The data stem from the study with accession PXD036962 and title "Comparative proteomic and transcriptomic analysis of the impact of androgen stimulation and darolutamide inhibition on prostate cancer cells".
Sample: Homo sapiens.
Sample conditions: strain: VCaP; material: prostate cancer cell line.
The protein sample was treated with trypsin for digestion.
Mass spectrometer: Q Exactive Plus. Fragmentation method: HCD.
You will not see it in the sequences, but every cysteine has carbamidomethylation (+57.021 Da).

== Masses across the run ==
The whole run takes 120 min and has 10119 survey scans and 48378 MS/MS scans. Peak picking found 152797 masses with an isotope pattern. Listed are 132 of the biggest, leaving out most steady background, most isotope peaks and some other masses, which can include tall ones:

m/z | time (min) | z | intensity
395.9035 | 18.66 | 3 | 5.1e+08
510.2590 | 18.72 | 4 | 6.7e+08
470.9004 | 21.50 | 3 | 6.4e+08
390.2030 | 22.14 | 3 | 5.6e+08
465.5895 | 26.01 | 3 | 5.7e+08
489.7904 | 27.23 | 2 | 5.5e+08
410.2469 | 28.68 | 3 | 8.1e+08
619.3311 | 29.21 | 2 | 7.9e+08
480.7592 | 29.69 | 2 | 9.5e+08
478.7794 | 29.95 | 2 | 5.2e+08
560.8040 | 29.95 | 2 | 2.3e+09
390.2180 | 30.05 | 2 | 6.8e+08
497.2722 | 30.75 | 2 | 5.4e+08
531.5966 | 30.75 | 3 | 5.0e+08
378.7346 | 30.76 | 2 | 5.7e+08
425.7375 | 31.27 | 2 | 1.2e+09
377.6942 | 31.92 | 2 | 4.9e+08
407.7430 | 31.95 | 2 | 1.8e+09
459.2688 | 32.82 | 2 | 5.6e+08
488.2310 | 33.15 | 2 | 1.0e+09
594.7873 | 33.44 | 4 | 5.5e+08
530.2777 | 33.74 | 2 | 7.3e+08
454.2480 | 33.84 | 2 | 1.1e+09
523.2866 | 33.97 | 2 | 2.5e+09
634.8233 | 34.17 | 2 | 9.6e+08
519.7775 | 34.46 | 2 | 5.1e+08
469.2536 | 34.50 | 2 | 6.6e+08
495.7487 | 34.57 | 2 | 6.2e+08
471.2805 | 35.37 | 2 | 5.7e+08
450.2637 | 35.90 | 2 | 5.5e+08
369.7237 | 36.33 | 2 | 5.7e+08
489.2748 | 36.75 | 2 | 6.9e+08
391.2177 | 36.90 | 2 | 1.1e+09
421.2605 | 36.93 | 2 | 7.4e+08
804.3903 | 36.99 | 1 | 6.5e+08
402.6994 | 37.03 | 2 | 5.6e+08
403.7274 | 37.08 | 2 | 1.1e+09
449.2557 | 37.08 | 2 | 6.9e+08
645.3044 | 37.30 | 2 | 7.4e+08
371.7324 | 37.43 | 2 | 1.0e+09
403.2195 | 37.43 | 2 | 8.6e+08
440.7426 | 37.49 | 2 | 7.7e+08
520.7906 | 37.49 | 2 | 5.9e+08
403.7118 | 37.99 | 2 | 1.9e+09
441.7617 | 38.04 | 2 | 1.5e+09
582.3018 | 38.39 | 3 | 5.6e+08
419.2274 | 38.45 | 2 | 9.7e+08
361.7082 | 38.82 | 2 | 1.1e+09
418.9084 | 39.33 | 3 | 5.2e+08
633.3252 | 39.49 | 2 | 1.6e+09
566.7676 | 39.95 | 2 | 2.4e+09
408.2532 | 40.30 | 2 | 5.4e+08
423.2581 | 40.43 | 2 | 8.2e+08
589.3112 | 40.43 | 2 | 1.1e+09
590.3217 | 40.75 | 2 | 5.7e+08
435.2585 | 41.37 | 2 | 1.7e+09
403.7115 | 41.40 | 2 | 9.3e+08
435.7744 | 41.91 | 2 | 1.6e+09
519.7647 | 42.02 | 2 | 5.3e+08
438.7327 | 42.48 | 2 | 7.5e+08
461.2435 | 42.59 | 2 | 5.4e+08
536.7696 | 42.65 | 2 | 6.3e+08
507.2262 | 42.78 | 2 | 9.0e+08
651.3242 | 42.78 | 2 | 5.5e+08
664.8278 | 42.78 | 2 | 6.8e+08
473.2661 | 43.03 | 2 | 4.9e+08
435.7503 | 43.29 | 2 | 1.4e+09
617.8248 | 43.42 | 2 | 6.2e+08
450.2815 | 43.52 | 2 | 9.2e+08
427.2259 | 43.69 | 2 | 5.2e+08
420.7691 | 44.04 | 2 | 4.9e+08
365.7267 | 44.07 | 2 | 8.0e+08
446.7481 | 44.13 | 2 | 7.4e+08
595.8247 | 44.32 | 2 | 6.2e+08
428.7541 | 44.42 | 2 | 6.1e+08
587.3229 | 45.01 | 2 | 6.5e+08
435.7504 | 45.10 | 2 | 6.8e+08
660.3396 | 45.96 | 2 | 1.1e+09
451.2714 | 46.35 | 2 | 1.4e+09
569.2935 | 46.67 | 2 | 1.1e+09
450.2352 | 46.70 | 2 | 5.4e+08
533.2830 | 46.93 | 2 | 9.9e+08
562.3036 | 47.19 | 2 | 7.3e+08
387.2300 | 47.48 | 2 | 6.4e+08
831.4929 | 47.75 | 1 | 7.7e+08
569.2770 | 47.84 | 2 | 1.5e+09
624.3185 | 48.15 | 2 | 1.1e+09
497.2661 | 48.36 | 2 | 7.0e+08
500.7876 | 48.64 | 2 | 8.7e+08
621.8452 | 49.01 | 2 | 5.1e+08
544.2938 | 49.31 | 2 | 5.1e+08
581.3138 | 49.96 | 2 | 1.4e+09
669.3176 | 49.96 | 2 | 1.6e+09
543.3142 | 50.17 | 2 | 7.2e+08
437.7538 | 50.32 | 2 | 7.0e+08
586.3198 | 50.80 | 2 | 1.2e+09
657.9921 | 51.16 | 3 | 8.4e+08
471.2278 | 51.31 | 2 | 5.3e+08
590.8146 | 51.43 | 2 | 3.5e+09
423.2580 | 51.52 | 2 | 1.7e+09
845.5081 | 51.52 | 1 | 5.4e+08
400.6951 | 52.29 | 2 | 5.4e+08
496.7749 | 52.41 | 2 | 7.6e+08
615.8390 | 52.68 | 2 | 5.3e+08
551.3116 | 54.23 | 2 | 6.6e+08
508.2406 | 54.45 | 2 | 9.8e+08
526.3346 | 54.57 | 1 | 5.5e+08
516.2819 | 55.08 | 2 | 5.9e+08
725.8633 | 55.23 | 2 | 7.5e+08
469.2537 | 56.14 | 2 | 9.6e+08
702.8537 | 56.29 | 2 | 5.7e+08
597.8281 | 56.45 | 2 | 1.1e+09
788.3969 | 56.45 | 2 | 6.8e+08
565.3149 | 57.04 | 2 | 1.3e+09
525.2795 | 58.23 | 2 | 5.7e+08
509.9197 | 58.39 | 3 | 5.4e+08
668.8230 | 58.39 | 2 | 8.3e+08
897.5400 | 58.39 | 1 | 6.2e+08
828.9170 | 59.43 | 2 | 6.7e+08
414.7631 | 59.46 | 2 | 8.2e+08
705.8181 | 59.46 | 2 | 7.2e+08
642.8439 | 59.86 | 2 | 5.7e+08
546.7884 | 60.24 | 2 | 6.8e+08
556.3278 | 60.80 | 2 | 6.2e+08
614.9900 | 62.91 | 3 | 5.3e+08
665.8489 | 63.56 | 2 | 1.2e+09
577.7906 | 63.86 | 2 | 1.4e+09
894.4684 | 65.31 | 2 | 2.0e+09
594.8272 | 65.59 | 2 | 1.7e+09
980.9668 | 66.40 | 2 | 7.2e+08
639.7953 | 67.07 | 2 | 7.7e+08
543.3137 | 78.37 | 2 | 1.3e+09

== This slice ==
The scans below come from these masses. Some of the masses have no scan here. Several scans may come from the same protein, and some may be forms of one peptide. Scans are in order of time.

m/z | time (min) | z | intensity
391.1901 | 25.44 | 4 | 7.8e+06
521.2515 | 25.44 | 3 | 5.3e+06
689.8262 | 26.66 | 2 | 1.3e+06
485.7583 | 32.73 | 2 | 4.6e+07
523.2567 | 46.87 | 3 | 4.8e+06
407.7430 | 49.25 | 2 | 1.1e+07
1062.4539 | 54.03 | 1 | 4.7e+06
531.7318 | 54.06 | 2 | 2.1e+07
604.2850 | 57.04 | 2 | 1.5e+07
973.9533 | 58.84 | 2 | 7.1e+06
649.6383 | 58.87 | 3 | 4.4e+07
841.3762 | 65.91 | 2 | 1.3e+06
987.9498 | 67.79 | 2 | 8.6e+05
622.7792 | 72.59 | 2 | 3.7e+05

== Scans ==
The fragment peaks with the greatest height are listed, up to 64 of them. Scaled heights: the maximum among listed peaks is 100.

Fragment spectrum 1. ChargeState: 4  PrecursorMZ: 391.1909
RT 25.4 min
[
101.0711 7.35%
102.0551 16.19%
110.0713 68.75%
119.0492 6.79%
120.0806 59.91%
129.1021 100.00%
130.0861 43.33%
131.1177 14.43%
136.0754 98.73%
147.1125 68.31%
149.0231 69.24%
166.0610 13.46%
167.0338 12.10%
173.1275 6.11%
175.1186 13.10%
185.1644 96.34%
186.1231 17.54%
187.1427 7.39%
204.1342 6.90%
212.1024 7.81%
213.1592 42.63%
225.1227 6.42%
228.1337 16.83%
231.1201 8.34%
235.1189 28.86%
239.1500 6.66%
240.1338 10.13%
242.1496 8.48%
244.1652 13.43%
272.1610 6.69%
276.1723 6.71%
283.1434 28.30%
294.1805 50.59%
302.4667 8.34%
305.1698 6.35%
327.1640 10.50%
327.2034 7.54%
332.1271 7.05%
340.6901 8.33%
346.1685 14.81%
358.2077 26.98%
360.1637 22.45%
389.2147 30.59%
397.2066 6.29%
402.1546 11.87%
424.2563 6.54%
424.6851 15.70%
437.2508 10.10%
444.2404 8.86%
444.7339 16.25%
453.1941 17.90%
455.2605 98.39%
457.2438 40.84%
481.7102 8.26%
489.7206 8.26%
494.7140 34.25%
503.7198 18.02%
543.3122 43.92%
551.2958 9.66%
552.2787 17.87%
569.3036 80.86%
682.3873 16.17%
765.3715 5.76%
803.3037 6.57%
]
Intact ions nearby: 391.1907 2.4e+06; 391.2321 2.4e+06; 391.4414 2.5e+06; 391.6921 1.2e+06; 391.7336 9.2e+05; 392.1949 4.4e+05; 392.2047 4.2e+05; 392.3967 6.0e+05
Fragment annotation:
102.0551	immonium E
110.0713	immonium H
120.0806	immonium F
129.1021	y(1)-H2O
130.0861	y(1)-NH3
136.0754	immonium Y
147.1125	y(1)
186.1231	b(2)
276.1723	y(2)-H2O
294.1805	y(2)
302.4667	b(9) 3+
305.1698	b(3)-H2O
360.1637	b(7) 2+
424.6851	b(8) 2+
453.1941	b(9) 2+
457.2438	y(3)
494.7140	b(10)-H2O 2+
503.7198	b(10) 2+
Hits:
1. GKHDGSHEGTVYFK (prob. 99%)
Protein: Tubulin-specific chaperone E (TBCE, Q15813)

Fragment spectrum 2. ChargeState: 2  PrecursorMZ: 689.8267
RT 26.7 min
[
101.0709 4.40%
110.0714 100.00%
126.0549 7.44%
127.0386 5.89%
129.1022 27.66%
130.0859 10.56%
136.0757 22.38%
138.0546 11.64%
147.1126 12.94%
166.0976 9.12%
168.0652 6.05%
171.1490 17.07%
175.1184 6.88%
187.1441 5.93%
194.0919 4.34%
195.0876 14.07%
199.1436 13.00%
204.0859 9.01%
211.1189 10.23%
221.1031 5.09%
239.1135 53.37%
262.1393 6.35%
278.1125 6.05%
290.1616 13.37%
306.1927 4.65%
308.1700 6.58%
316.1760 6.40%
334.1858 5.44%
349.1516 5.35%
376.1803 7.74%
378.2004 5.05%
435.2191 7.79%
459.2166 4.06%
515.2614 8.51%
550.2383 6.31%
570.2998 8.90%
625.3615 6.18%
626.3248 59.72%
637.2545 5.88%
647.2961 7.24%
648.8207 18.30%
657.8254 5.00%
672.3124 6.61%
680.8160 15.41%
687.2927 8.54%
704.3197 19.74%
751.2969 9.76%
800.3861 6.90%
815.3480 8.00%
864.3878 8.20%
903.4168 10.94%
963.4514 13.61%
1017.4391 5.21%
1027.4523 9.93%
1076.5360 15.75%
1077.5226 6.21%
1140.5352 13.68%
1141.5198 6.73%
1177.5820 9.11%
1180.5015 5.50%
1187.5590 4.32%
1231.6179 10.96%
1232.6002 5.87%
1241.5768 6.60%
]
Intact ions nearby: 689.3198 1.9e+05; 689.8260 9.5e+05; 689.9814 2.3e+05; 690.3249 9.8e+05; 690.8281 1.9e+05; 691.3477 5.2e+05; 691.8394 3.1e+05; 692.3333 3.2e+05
Fragment annotation:
110.0714	immonium H
129.1022	y(1)-H2O
130.0859	y(1)-NH3
136.0757	immonium Y
147.1126	y(1)
211.1189	a(2)
221.1031	b(2)-H2O
239.1135	b(2)
262.1393	y(2)
334.1858	b(3)-H2O
376.1803	y(3)
378.2004	int TIY
459.2166	y(4)-CH4SO
515.2614	b(4)
637.2545	y(5)
657.8254	p-CH4SO 2+
680.8160	p-H2O 2+
751.2969	y(6)
800.3861	y(7)-CH4SO
864.3878	y(7)
963.4514	y(8)-CH4SO
1027.4523	y(8)
1076.5360	y(9)-CH4SO
1140.5352	y(9)
1177.5820	y(10)-CH4SO
1241.5768	y(10)
Hits:
1. HTIYINNM(+15.99)NDK (prob. 99%)
Protein: U2 small nuclear ribonucleoprotein B'' (SNRPB2, P08579)

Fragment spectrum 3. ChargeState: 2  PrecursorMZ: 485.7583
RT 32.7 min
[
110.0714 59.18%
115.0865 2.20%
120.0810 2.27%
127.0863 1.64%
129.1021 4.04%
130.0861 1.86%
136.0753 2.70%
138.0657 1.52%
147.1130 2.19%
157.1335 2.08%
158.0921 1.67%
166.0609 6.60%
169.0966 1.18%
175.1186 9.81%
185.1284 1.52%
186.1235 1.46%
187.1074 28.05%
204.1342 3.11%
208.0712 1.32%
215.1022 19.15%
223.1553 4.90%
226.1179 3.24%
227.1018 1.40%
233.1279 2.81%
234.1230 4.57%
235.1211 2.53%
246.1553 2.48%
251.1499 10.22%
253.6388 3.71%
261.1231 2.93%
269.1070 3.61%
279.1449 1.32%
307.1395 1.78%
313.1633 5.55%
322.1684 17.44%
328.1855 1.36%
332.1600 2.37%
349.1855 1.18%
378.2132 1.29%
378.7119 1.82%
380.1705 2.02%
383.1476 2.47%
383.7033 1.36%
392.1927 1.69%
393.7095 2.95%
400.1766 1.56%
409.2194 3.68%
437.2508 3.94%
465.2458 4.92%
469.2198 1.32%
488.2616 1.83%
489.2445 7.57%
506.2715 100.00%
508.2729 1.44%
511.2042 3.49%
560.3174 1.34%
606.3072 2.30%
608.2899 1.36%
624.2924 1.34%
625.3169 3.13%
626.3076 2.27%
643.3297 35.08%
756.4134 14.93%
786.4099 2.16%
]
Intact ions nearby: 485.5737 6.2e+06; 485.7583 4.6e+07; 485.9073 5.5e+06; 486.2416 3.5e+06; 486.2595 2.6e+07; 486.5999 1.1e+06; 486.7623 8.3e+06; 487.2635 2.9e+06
Fragment annotation:
110.0714	immonium H
136.0753	immonium Y
158.0921	y(1)-NH3
175.1186	y(1)
187.1074	a(2)
215.1022	b(2)
223.1553	int IH-CO
233.1279	b(4) 2+
246.1553	y(2)
251.1499	int IH
253.6388	y(4) 2+
261.1231	int PY
322.1684	y(5) 2+
328.1855	b(3)
332.1600	int PYA
378.7119	y(6) 2+
392.1927	y(3)-NH3
409.2194	y(3)
437.2508	a(4)
465.2458	b(4)
469.2198	int HPYA
488.2616	y(4)-H2O
489.2445	y(4)-NH3
506.2715	y(4)
626.3076	y(5)-NH3
643.3297	y(5)
756.4134	y(6)
Hits:
1. DVIHPYAR (prob. 99%)
Protein: Metalloreductase STEAP2 (STEAP2, Q8NFT2)
Looks chimeric with: MHNQIPQVTSDGK, charge 3, m/z 485.57; its peaks: y(1) 147.1130, y(2) 204.1342, b(2) 269.1070, b(3) 383.1476, b(4) 511.2042, y(6) 606.3072, b(5) 624.2924

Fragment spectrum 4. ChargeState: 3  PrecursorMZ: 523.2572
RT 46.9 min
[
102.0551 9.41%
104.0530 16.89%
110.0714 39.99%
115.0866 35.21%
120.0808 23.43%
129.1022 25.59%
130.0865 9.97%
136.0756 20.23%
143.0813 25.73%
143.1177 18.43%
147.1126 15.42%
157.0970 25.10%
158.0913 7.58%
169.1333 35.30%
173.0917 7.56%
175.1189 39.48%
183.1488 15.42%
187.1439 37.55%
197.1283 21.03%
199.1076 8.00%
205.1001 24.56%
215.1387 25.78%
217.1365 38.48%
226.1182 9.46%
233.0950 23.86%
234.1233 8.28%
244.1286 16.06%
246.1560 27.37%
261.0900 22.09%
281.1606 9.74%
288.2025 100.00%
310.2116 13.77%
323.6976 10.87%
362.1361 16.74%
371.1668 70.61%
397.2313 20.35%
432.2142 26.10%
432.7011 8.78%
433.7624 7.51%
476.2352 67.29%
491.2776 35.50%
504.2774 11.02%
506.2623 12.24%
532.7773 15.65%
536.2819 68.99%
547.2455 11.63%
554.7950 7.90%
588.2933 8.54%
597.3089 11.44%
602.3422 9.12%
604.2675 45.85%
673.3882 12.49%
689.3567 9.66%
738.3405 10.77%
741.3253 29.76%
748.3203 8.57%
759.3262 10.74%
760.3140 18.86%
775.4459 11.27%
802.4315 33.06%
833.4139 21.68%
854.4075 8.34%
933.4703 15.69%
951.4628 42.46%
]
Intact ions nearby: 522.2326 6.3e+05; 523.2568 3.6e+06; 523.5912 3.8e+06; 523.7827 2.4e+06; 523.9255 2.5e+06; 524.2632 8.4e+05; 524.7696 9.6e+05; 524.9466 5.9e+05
Fragment annotation:
102.0551	immonium E
104.0530	immonium M
110.0714	immonium H
115.0866	a(2)
143.0813	b(2)
158.0913	y(1)-NH3
175.1189	y(1)
226.1182	b(3)-H2O
244.1286	b(3)
246.1560	y(2)
362.1361	int TME
371.1668	y(7) 2+
476.2352	y(9) 2+
532.7773	y(10) 2+
547.2455	y(5)
588.2933	y(11)-H2O 2+
604.2675	y(6)
741.3253	y(7)
854.4075	y(8)
951.4628	y(9)
Hits:
1. AATMEIPIHGN(+0.98)GEAR (prob. 98%)
Protein: Arfaptin-2 (ARFIP2, P53365)

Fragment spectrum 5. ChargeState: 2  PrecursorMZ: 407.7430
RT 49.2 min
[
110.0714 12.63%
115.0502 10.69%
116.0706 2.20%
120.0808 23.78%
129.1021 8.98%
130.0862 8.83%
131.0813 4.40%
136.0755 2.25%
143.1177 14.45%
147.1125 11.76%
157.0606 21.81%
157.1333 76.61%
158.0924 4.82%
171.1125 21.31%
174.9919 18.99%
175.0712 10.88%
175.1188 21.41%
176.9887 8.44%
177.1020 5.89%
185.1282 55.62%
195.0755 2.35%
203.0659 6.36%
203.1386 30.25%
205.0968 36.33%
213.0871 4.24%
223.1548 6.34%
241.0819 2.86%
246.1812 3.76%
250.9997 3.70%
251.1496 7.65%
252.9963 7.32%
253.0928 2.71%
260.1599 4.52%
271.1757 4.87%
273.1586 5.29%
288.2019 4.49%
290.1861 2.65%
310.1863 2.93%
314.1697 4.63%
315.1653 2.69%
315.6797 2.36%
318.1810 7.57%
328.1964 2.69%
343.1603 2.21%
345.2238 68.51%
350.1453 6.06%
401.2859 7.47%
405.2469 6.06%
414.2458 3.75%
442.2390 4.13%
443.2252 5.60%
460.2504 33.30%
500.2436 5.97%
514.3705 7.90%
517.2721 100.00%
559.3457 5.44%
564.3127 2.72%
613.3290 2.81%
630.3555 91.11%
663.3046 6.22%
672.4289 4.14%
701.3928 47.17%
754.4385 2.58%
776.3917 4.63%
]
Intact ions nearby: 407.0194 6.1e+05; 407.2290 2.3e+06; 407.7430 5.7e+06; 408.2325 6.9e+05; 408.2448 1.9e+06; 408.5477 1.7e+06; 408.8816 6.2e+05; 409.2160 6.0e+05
Fragment annotation:
143.1177	int LG-CO
157.1333	a(2)
158.0924	y(1)-NH3
171.1125	int LG
175.1188	y(1)
185.1282	b(2)
271.1757	y(2)-NH3
288.2019	y(2)
315.6797	y(6) 2+
328.1964	y(3)-NH3
343.1603	int LGN(+0.98)G
345.2238	y(3)
442.2390	y(4)-H2O
443.2252	y(4)-NH3
460.2504	y(4)
500.2436	y(5)-NH3
517.2721	y(5)
613.3290	y(6)-NH3
630.3555	y(6)
701.3928	y(7)
Hits:
1. LALGN(+0.98)GLR (prob. 50%)
2. LAIGN(+0.98)GIR (prob. 50%)
Mass alone cannot separate the I and L versions.
Protein: Long-chain fatty acid transport protein 2 (SLC27A2, O14975) (or a close relative)

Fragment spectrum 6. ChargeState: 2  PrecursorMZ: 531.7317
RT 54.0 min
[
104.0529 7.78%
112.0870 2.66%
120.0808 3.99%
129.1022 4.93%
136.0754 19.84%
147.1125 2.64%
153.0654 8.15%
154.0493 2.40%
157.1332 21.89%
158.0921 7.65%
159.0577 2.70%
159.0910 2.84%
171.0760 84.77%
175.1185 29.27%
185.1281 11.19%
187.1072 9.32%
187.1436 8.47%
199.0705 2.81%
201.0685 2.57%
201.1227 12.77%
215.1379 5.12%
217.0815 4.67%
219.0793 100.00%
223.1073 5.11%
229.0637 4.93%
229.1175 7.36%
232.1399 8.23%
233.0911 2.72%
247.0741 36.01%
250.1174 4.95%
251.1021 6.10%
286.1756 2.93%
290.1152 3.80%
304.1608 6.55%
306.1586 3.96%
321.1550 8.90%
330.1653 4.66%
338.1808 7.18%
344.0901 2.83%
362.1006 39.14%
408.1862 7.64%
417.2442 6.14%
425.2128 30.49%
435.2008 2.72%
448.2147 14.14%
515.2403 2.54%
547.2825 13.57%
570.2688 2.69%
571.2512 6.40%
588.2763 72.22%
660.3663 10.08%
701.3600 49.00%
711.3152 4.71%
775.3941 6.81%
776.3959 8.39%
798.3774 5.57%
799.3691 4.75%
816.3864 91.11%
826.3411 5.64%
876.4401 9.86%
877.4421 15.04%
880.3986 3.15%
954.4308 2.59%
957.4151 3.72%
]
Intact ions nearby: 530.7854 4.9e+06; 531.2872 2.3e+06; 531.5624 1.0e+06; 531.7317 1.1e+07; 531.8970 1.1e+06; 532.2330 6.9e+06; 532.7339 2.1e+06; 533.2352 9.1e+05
Fragment annotation:
104.0529	immonium M
112.0870	immonium R-NH3
136.0754	immonium Y
158.0921	y(1)-NH3
175.1185	y(1)
201.1227	int DL-CO
219.0793	a(2)
223.1073	int YS-CO
229.0637	b(2)-H2O
229.1175	int DL
233.0911	int YS-H2O
247.0741	b(2)
251.1021	int YS
321.1550	y(2)-NH3
338.1808	y(2)
344.0901	b(3)-H2O
362.1006	b(3)
408.1862	y(3)-NH3
425.2128	y(3)
570.2688	y(4)-H2O
571.2512	y(4)-NH3
588.2763	y(4)
701.3600	y(5)
798.3774	y(6)-H2O
816.3864	y(6)
Hits:
1. DMDLYSYR (prob. 99%)
Protein: Methylmalonate-semialdehyde/malonate-semialdehyde dehydrogenase [acylating], mitochondrial (ALDH6A1, Q02252)
Looks chimeric with: ALTDLVSEGR, charge 2, m/z 530.79; its peaks: b(2) 185.1281, y(2) 232.1399, b(3) 286.1756, y(4) 448.2147, y(5) 547.2825, y(6) 660.3663, y(7) 775.3941, y(8) 876.4401

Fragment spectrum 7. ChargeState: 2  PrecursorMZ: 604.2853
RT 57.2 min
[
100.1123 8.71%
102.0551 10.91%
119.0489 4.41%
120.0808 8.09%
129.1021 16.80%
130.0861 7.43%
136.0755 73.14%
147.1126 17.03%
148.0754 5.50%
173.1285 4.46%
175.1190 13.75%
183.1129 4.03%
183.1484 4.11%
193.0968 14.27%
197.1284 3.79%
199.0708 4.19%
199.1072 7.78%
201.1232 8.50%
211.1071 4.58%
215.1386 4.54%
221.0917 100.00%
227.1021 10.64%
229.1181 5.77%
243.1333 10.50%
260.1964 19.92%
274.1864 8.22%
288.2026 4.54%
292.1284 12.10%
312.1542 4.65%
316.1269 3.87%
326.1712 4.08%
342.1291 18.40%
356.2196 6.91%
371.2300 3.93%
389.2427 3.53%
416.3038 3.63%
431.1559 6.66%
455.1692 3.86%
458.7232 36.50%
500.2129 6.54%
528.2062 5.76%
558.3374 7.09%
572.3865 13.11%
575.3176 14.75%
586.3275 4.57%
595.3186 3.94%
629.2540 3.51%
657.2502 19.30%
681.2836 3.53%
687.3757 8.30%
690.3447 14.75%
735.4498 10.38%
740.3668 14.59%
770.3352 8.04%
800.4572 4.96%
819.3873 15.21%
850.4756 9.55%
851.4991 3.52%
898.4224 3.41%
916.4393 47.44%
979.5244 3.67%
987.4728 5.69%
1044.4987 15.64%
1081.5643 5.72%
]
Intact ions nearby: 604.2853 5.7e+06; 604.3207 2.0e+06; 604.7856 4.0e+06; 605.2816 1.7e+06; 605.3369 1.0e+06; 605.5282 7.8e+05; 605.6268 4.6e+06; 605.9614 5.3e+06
Fragment annotation:
102.0551	immonium E
129.1021	y(1)-H2O
130.0861	y(1)-NH3
136.0755	immonium Y
147.1126	y(1)
193.0968	a(2)
199.1072	int PE-CO
215.1386	int EL-CO
221.0917	b(2)
227.1021	int PE
243.1333	int EL
260.1964	y(2)
292.1284	b(3)
316.1269	int WE
342.1291	int PED
371.2300	y(3)-H2O
389.2427	y(3)
431.1559	int EDW
458.7232	y(7) 2+
500.2129	b(5)-H2O
528.2062	int PEDW
575.3176	y(4)
657.2502	int PEDWE
690.3447	y(5)
770.3352	int PEDWEL
819.3873	y(6)
898.4224	y(7)-H2O
916.4393	y(7)
987.4728	y(8)
1044.4987	y(9)
Hits:
1. YGAPEDWELK (prob. 99%)
Protein: Tubulin-specific chaperone E (TBCE, Q15813)

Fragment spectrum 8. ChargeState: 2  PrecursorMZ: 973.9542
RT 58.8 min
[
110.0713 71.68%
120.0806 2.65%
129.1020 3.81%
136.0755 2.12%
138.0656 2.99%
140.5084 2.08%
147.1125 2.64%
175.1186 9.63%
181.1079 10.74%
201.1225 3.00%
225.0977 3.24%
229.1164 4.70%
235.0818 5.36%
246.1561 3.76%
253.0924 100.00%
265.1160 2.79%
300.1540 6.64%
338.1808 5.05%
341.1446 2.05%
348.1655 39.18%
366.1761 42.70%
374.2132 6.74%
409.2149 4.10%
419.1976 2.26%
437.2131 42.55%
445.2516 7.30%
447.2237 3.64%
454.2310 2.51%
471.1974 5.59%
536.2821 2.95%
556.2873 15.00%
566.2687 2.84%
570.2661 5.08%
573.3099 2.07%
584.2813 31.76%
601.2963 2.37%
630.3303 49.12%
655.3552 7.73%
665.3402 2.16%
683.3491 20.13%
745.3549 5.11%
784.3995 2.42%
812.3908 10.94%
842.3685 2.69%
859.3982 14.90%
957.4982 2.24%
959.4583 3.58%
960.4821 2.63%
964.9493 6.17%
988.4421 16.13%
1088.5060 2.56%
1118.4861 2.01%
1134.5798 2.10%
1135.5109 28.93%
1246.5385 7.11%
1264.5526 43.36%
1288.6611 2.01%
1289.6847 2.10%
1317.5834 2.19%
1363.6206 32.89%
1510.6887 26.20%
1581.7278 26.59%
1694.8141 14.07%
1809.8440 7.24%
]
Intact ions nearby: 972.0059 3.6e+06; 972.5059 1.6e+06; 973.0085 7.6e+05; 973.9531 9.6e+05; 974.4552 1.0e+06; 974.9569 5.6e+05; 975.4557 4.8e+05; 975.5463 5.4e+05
Fragment annotation:
110.0713	immonium H
120.0806	immonium F
175.1186	y(1)
201.1225	int DI-CO
225.0977	a(2)
229.1164	int DI
235.0818	b(2)-H2O
246.1561	y(2)
253.0924	b(2)
300.1540	int DIA
338.1808	a(3)
348.1655	b(3)-H2O
366.1761	b(3)
374.2132	y(4)
437.2131	b(4)
445.2516	y(5)
447.2237	int DIAF
556.2873	y(6)-NH3
566.2687	b(5)-H2O
573.3099	y(6)
584.2813	b(5)
630.3303	y(7)
655.3552	a(6)
665.3402	b(6)-H2O
683.3491	b(6)
745.3549	y(8)
784.3995	a(7)
812.3908	b(7)
842.3685	y(9)-NH3
859.3982	y(9)
959.4583	b(8)
964.9493	p-H2O 2+
988.4421	y(10)
1088.5060	b(9)
1118.4861	y(11)-NH3
1135.5109	y(11)
1246.5385	y(12)-H2O
1264.5526	y(12)
1317.5834	b(11)
1363.6206	y(13)
1510.6887	y(14)
1581.7278	y(15)
1694.8141	y(16)
1809.8440	y(17)
Hits:
1. HDIAFVEFENDGQAGAAR (prob. 99%)
Protein: U2 small nuclear ribonucleoprotein B'' (SNRPB2, P08579)

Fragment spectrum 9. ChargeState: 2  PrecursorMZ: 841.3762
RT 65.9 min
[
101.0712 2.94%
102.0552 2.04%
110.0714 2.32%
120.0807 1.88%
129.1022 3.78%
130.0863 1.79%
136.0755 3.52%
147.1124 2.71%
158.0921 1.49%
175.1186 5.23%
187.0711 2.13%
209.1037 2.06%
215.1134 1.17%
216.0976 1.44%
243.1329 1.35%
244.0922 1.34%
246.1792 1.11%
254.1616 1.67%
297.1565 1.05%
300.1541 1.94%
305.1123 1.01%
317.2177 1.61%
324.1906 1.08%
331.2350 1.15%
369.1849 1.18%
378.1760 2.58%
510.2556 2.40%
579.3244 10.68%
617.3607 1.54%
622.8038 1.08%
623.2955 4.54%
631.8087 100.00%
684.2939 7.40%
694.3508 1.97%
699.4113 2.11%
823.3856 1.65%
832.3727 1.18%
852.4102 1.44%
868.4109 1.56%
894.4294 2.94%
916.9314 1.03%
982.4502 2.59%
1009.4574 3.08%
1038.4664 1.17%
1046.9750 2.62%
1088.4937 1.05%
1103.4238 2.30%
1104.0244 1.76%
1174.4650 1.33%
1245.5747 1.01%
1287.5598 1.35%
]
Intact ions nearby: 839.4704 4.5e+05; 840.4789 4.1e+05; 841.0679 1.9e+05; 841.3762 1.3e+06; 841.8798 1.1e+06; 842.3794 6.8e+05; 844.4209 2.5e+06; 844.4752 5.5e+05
Fragment annotation:
102.0552	immonium E
120.0807	immonium F
136.0755	immonium Y
158.0921	y(1)-NH3
175.1186	y(1)
187.0711	int DA
215.1134	y(2)-NH3
254.1616	int PR
300.1541	int DAI
305.1123	b(2)
369.1849	int DPR
378.1760	y(3)-NH3
579.3244	y(5)
622.8038	y(11)-H2O 2+
623.2955	y(11)-NH3 2+
631.8087	y(11) 2+
684.2939	int PRDAED
694.3508	y(6)
823.3856	y(7)
832.3727	p-H2O 2+
894.4294	y(8)
1009.4574	y(9)
1103.4238	b(9)
1174.4650	b(10)
1245.5747	y(11)-NH3
Hits:
1. (+27.99)-FEDPRDAEDAIYGR (prob. 85%)
Protein: Serine/arginine-rich splicing factor 9 (SRSF9, Q13242)

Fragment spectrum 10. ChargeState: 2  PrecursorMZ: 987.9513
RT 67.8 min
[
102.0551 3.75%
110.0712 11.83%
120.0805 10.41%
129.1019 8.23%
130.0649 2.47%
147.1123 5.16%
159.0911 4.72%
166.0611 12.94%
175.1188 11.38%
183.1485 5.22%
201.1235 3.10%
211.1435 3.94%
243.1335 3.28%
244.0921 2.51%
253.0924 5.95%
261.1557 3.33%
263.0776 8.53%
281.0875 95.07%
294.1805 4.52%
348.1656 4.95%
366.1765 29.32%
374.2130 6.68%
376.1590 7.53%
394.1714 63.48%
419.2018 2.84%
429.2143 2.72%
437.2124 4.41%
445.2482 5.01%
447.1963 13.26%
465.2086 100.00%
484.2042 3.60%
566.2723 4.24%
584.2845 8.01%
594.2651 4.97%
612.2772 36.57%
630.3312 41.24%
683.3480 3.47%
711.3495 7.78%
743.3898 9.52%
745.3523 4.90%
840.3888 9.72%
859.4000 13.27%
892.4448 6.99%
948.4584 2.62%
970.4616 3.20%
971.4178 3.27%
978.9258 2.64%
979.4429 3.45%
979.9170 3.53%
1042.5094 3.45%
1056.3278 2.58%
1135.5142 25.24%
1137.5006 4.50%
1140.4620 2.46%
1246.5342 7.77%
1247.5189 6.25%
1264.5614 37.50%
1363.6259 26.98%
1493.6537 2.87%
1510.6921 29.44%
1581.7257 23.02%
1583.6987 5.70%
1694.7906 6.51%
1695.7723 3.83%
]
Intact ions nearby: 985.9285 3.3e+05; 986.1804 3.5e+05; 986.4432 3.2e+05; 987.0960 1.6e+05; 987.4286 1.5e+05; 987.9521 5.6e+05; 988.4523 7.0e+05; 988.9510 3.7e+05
Against scan 8, the neutral mass is about 27.99 Da heavier. Shared peaks include that scan's y(7), y(8), y(9), y(11), y(12), y(13), y(14) and y(15). Shifted by that mass: scan 8's b(2) to 281.0875, b(3) to 394.1714, b(4) to 465.2086, b(5) to 612.2772, b(6) to 711.3495.
Fragment annotation:
102.0551	immonium E
110.0712	immonium H
120.0805	immonium F
166.0611	b(1)
175.1188	y(1)
244.0921	int EN
253.0924	a(2)
263.0776	b(2)-H2O
281.0875	b(2)
366.1765	a(3)
374.2130	y(4)
376.1590	b(3)-H2O
394.1714	b(3)
437.2124	a(4)
445.2482	y(5)
447.1963	b(4)-H2O
465.2086	b(4)
584.2845	a(5)
594.2651	b(5)-H2O
612.2772	b(5)
630.3312	y(7)
683.3480	a(6)
711.3495	b(6)
745.3523	y(8)
840.3888	b(7)
859.4000	y(9)
971.4178	y(10)-NH3
979.4429	p-NH3 2+
1135.5142	y(11)
1246.5342	y(12)-H2O
1247.5189	y(12)-NH3
1264.5614	y(12)
1363.6259	y(13)
1493.6537	y(14)-NH3
1510.6921	y(14)
1581.7257	y(15)
Hits:
1. (+27.99)-HDIAFVEFENDGQAGAAR (prob. 90%)
Protein: U2 small nuclear ribonucleoprotein B'' (SNRPB2, P08579)

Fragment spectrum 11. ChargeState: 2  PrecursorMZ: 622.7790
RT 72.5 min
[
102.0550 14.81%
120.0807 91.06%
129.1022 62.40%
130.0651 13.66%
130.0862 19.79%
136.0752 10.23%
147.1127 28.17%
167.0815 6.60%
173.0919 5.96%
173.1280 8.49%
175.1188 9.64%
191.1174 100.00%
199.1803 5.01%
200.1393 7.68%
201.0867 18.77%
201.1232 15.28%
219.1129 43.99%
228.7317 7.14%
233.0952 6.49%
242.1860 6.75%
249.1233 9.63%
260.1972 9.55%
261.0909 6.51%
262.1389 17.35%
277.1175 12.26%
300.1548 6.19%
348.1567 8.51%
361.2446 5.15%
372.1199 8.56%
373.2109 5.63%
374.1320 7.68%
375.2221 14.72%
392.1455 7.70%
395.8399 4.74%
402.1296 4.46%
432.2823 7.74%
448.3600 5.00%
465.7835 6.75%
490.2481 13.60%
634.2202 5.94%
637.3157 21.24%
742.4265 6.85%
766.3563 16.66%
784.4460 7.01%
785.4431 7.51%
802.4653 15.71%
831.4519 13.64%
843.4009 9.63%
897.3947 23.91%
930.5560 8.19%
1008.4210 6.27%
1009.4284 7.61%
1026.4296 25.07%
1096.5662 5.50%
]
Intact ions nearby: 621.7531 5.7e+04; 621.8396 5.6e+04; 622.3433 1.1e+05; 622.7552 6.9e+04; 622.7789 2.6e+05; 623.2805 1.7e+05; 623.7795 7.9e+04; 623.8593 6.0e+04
Fragment annotation:
102.0550	immonium E
120.0807	immonium F
129.1022	y(1)-H2O
130.0862	y(1)-NH3
147.1127	y(1)
191.1174	a(2)
219.1129	b(2)
233.0952	int EM-CO
249.1233	int FE-CO
261.0909	int EM
262.1389	y(2)
277.1175	int FE
348.1567	b(3)
374.1320	int EFD-H2O
375.2221	y(3)
392.1455	int EFD
490.2481	y(4)
637.3157	y(5)
766.3563	y(6)
897.3947	y(7)
1008.4210	y(8)-H2O
1009.4284	y(8)-NH3
1026.4296	y(8)
Hits:
1. AFEMEFDLDK (prob. 99%)
Protein: F-actin-uncapping protein LRRC16A (CARMIL1, Q5VZK9)

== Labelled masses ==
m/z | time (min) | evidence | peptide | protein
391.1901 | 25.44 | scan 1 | GKHDGSHEGTVYFK | TBCE
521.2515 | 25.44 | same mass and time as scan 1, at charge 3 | GKHDGSHEGTVYFK | TBCE
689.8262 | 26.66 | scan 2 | HTIYINNM(+15.99)NDK | SNRPB2
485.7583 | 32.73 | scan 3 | DVIHPYAR | STEAP2
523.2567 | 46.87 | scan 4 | AATMEIPIHGN(+0.98)GEAR | ARFIP2
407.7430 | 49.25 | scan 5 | LALGN(+0.98)GLR (I or L uncertain) | SLC27A2 (or a close relative)
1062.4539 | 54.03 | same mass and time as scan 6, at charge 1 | DMDLYSYR | ALDH6A1
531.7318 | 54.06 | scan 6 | DMDLYSYR | ALDH6A1
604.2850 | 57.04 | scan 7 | YGAPEDWELK | TBCE
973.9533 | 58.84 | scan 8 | HDIAFVEFENDGQAGAAR | SNRPB2
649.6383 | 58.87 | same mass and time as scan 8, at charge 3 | HDIAFVEFENDGQAGAAR | SNRPB2
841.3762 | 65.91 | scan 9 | (+27.99)-FEDPRDAEDAIYGR | SRSF9
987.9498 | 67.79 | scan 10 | (+27.99)-HDIAFVEFENDGQAGAAR | SNRPB2
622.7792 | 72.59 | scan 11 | AFEMEFDLDK | CARMIL1

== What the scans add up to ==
- Scans 1 and 7: 2 peptides of Tubulin-specific chaperone E (TBCE, Q15813). These scans cover residues 47-60 and 425-434 of its 527 residues.
- Scans 2, 8 and 10: 2 peptides of U2 small nuclear ribonucleoprotein B'' (SNRPB2, P08579). These scans cover residues 7-17 and 187-204 of its 225 residues.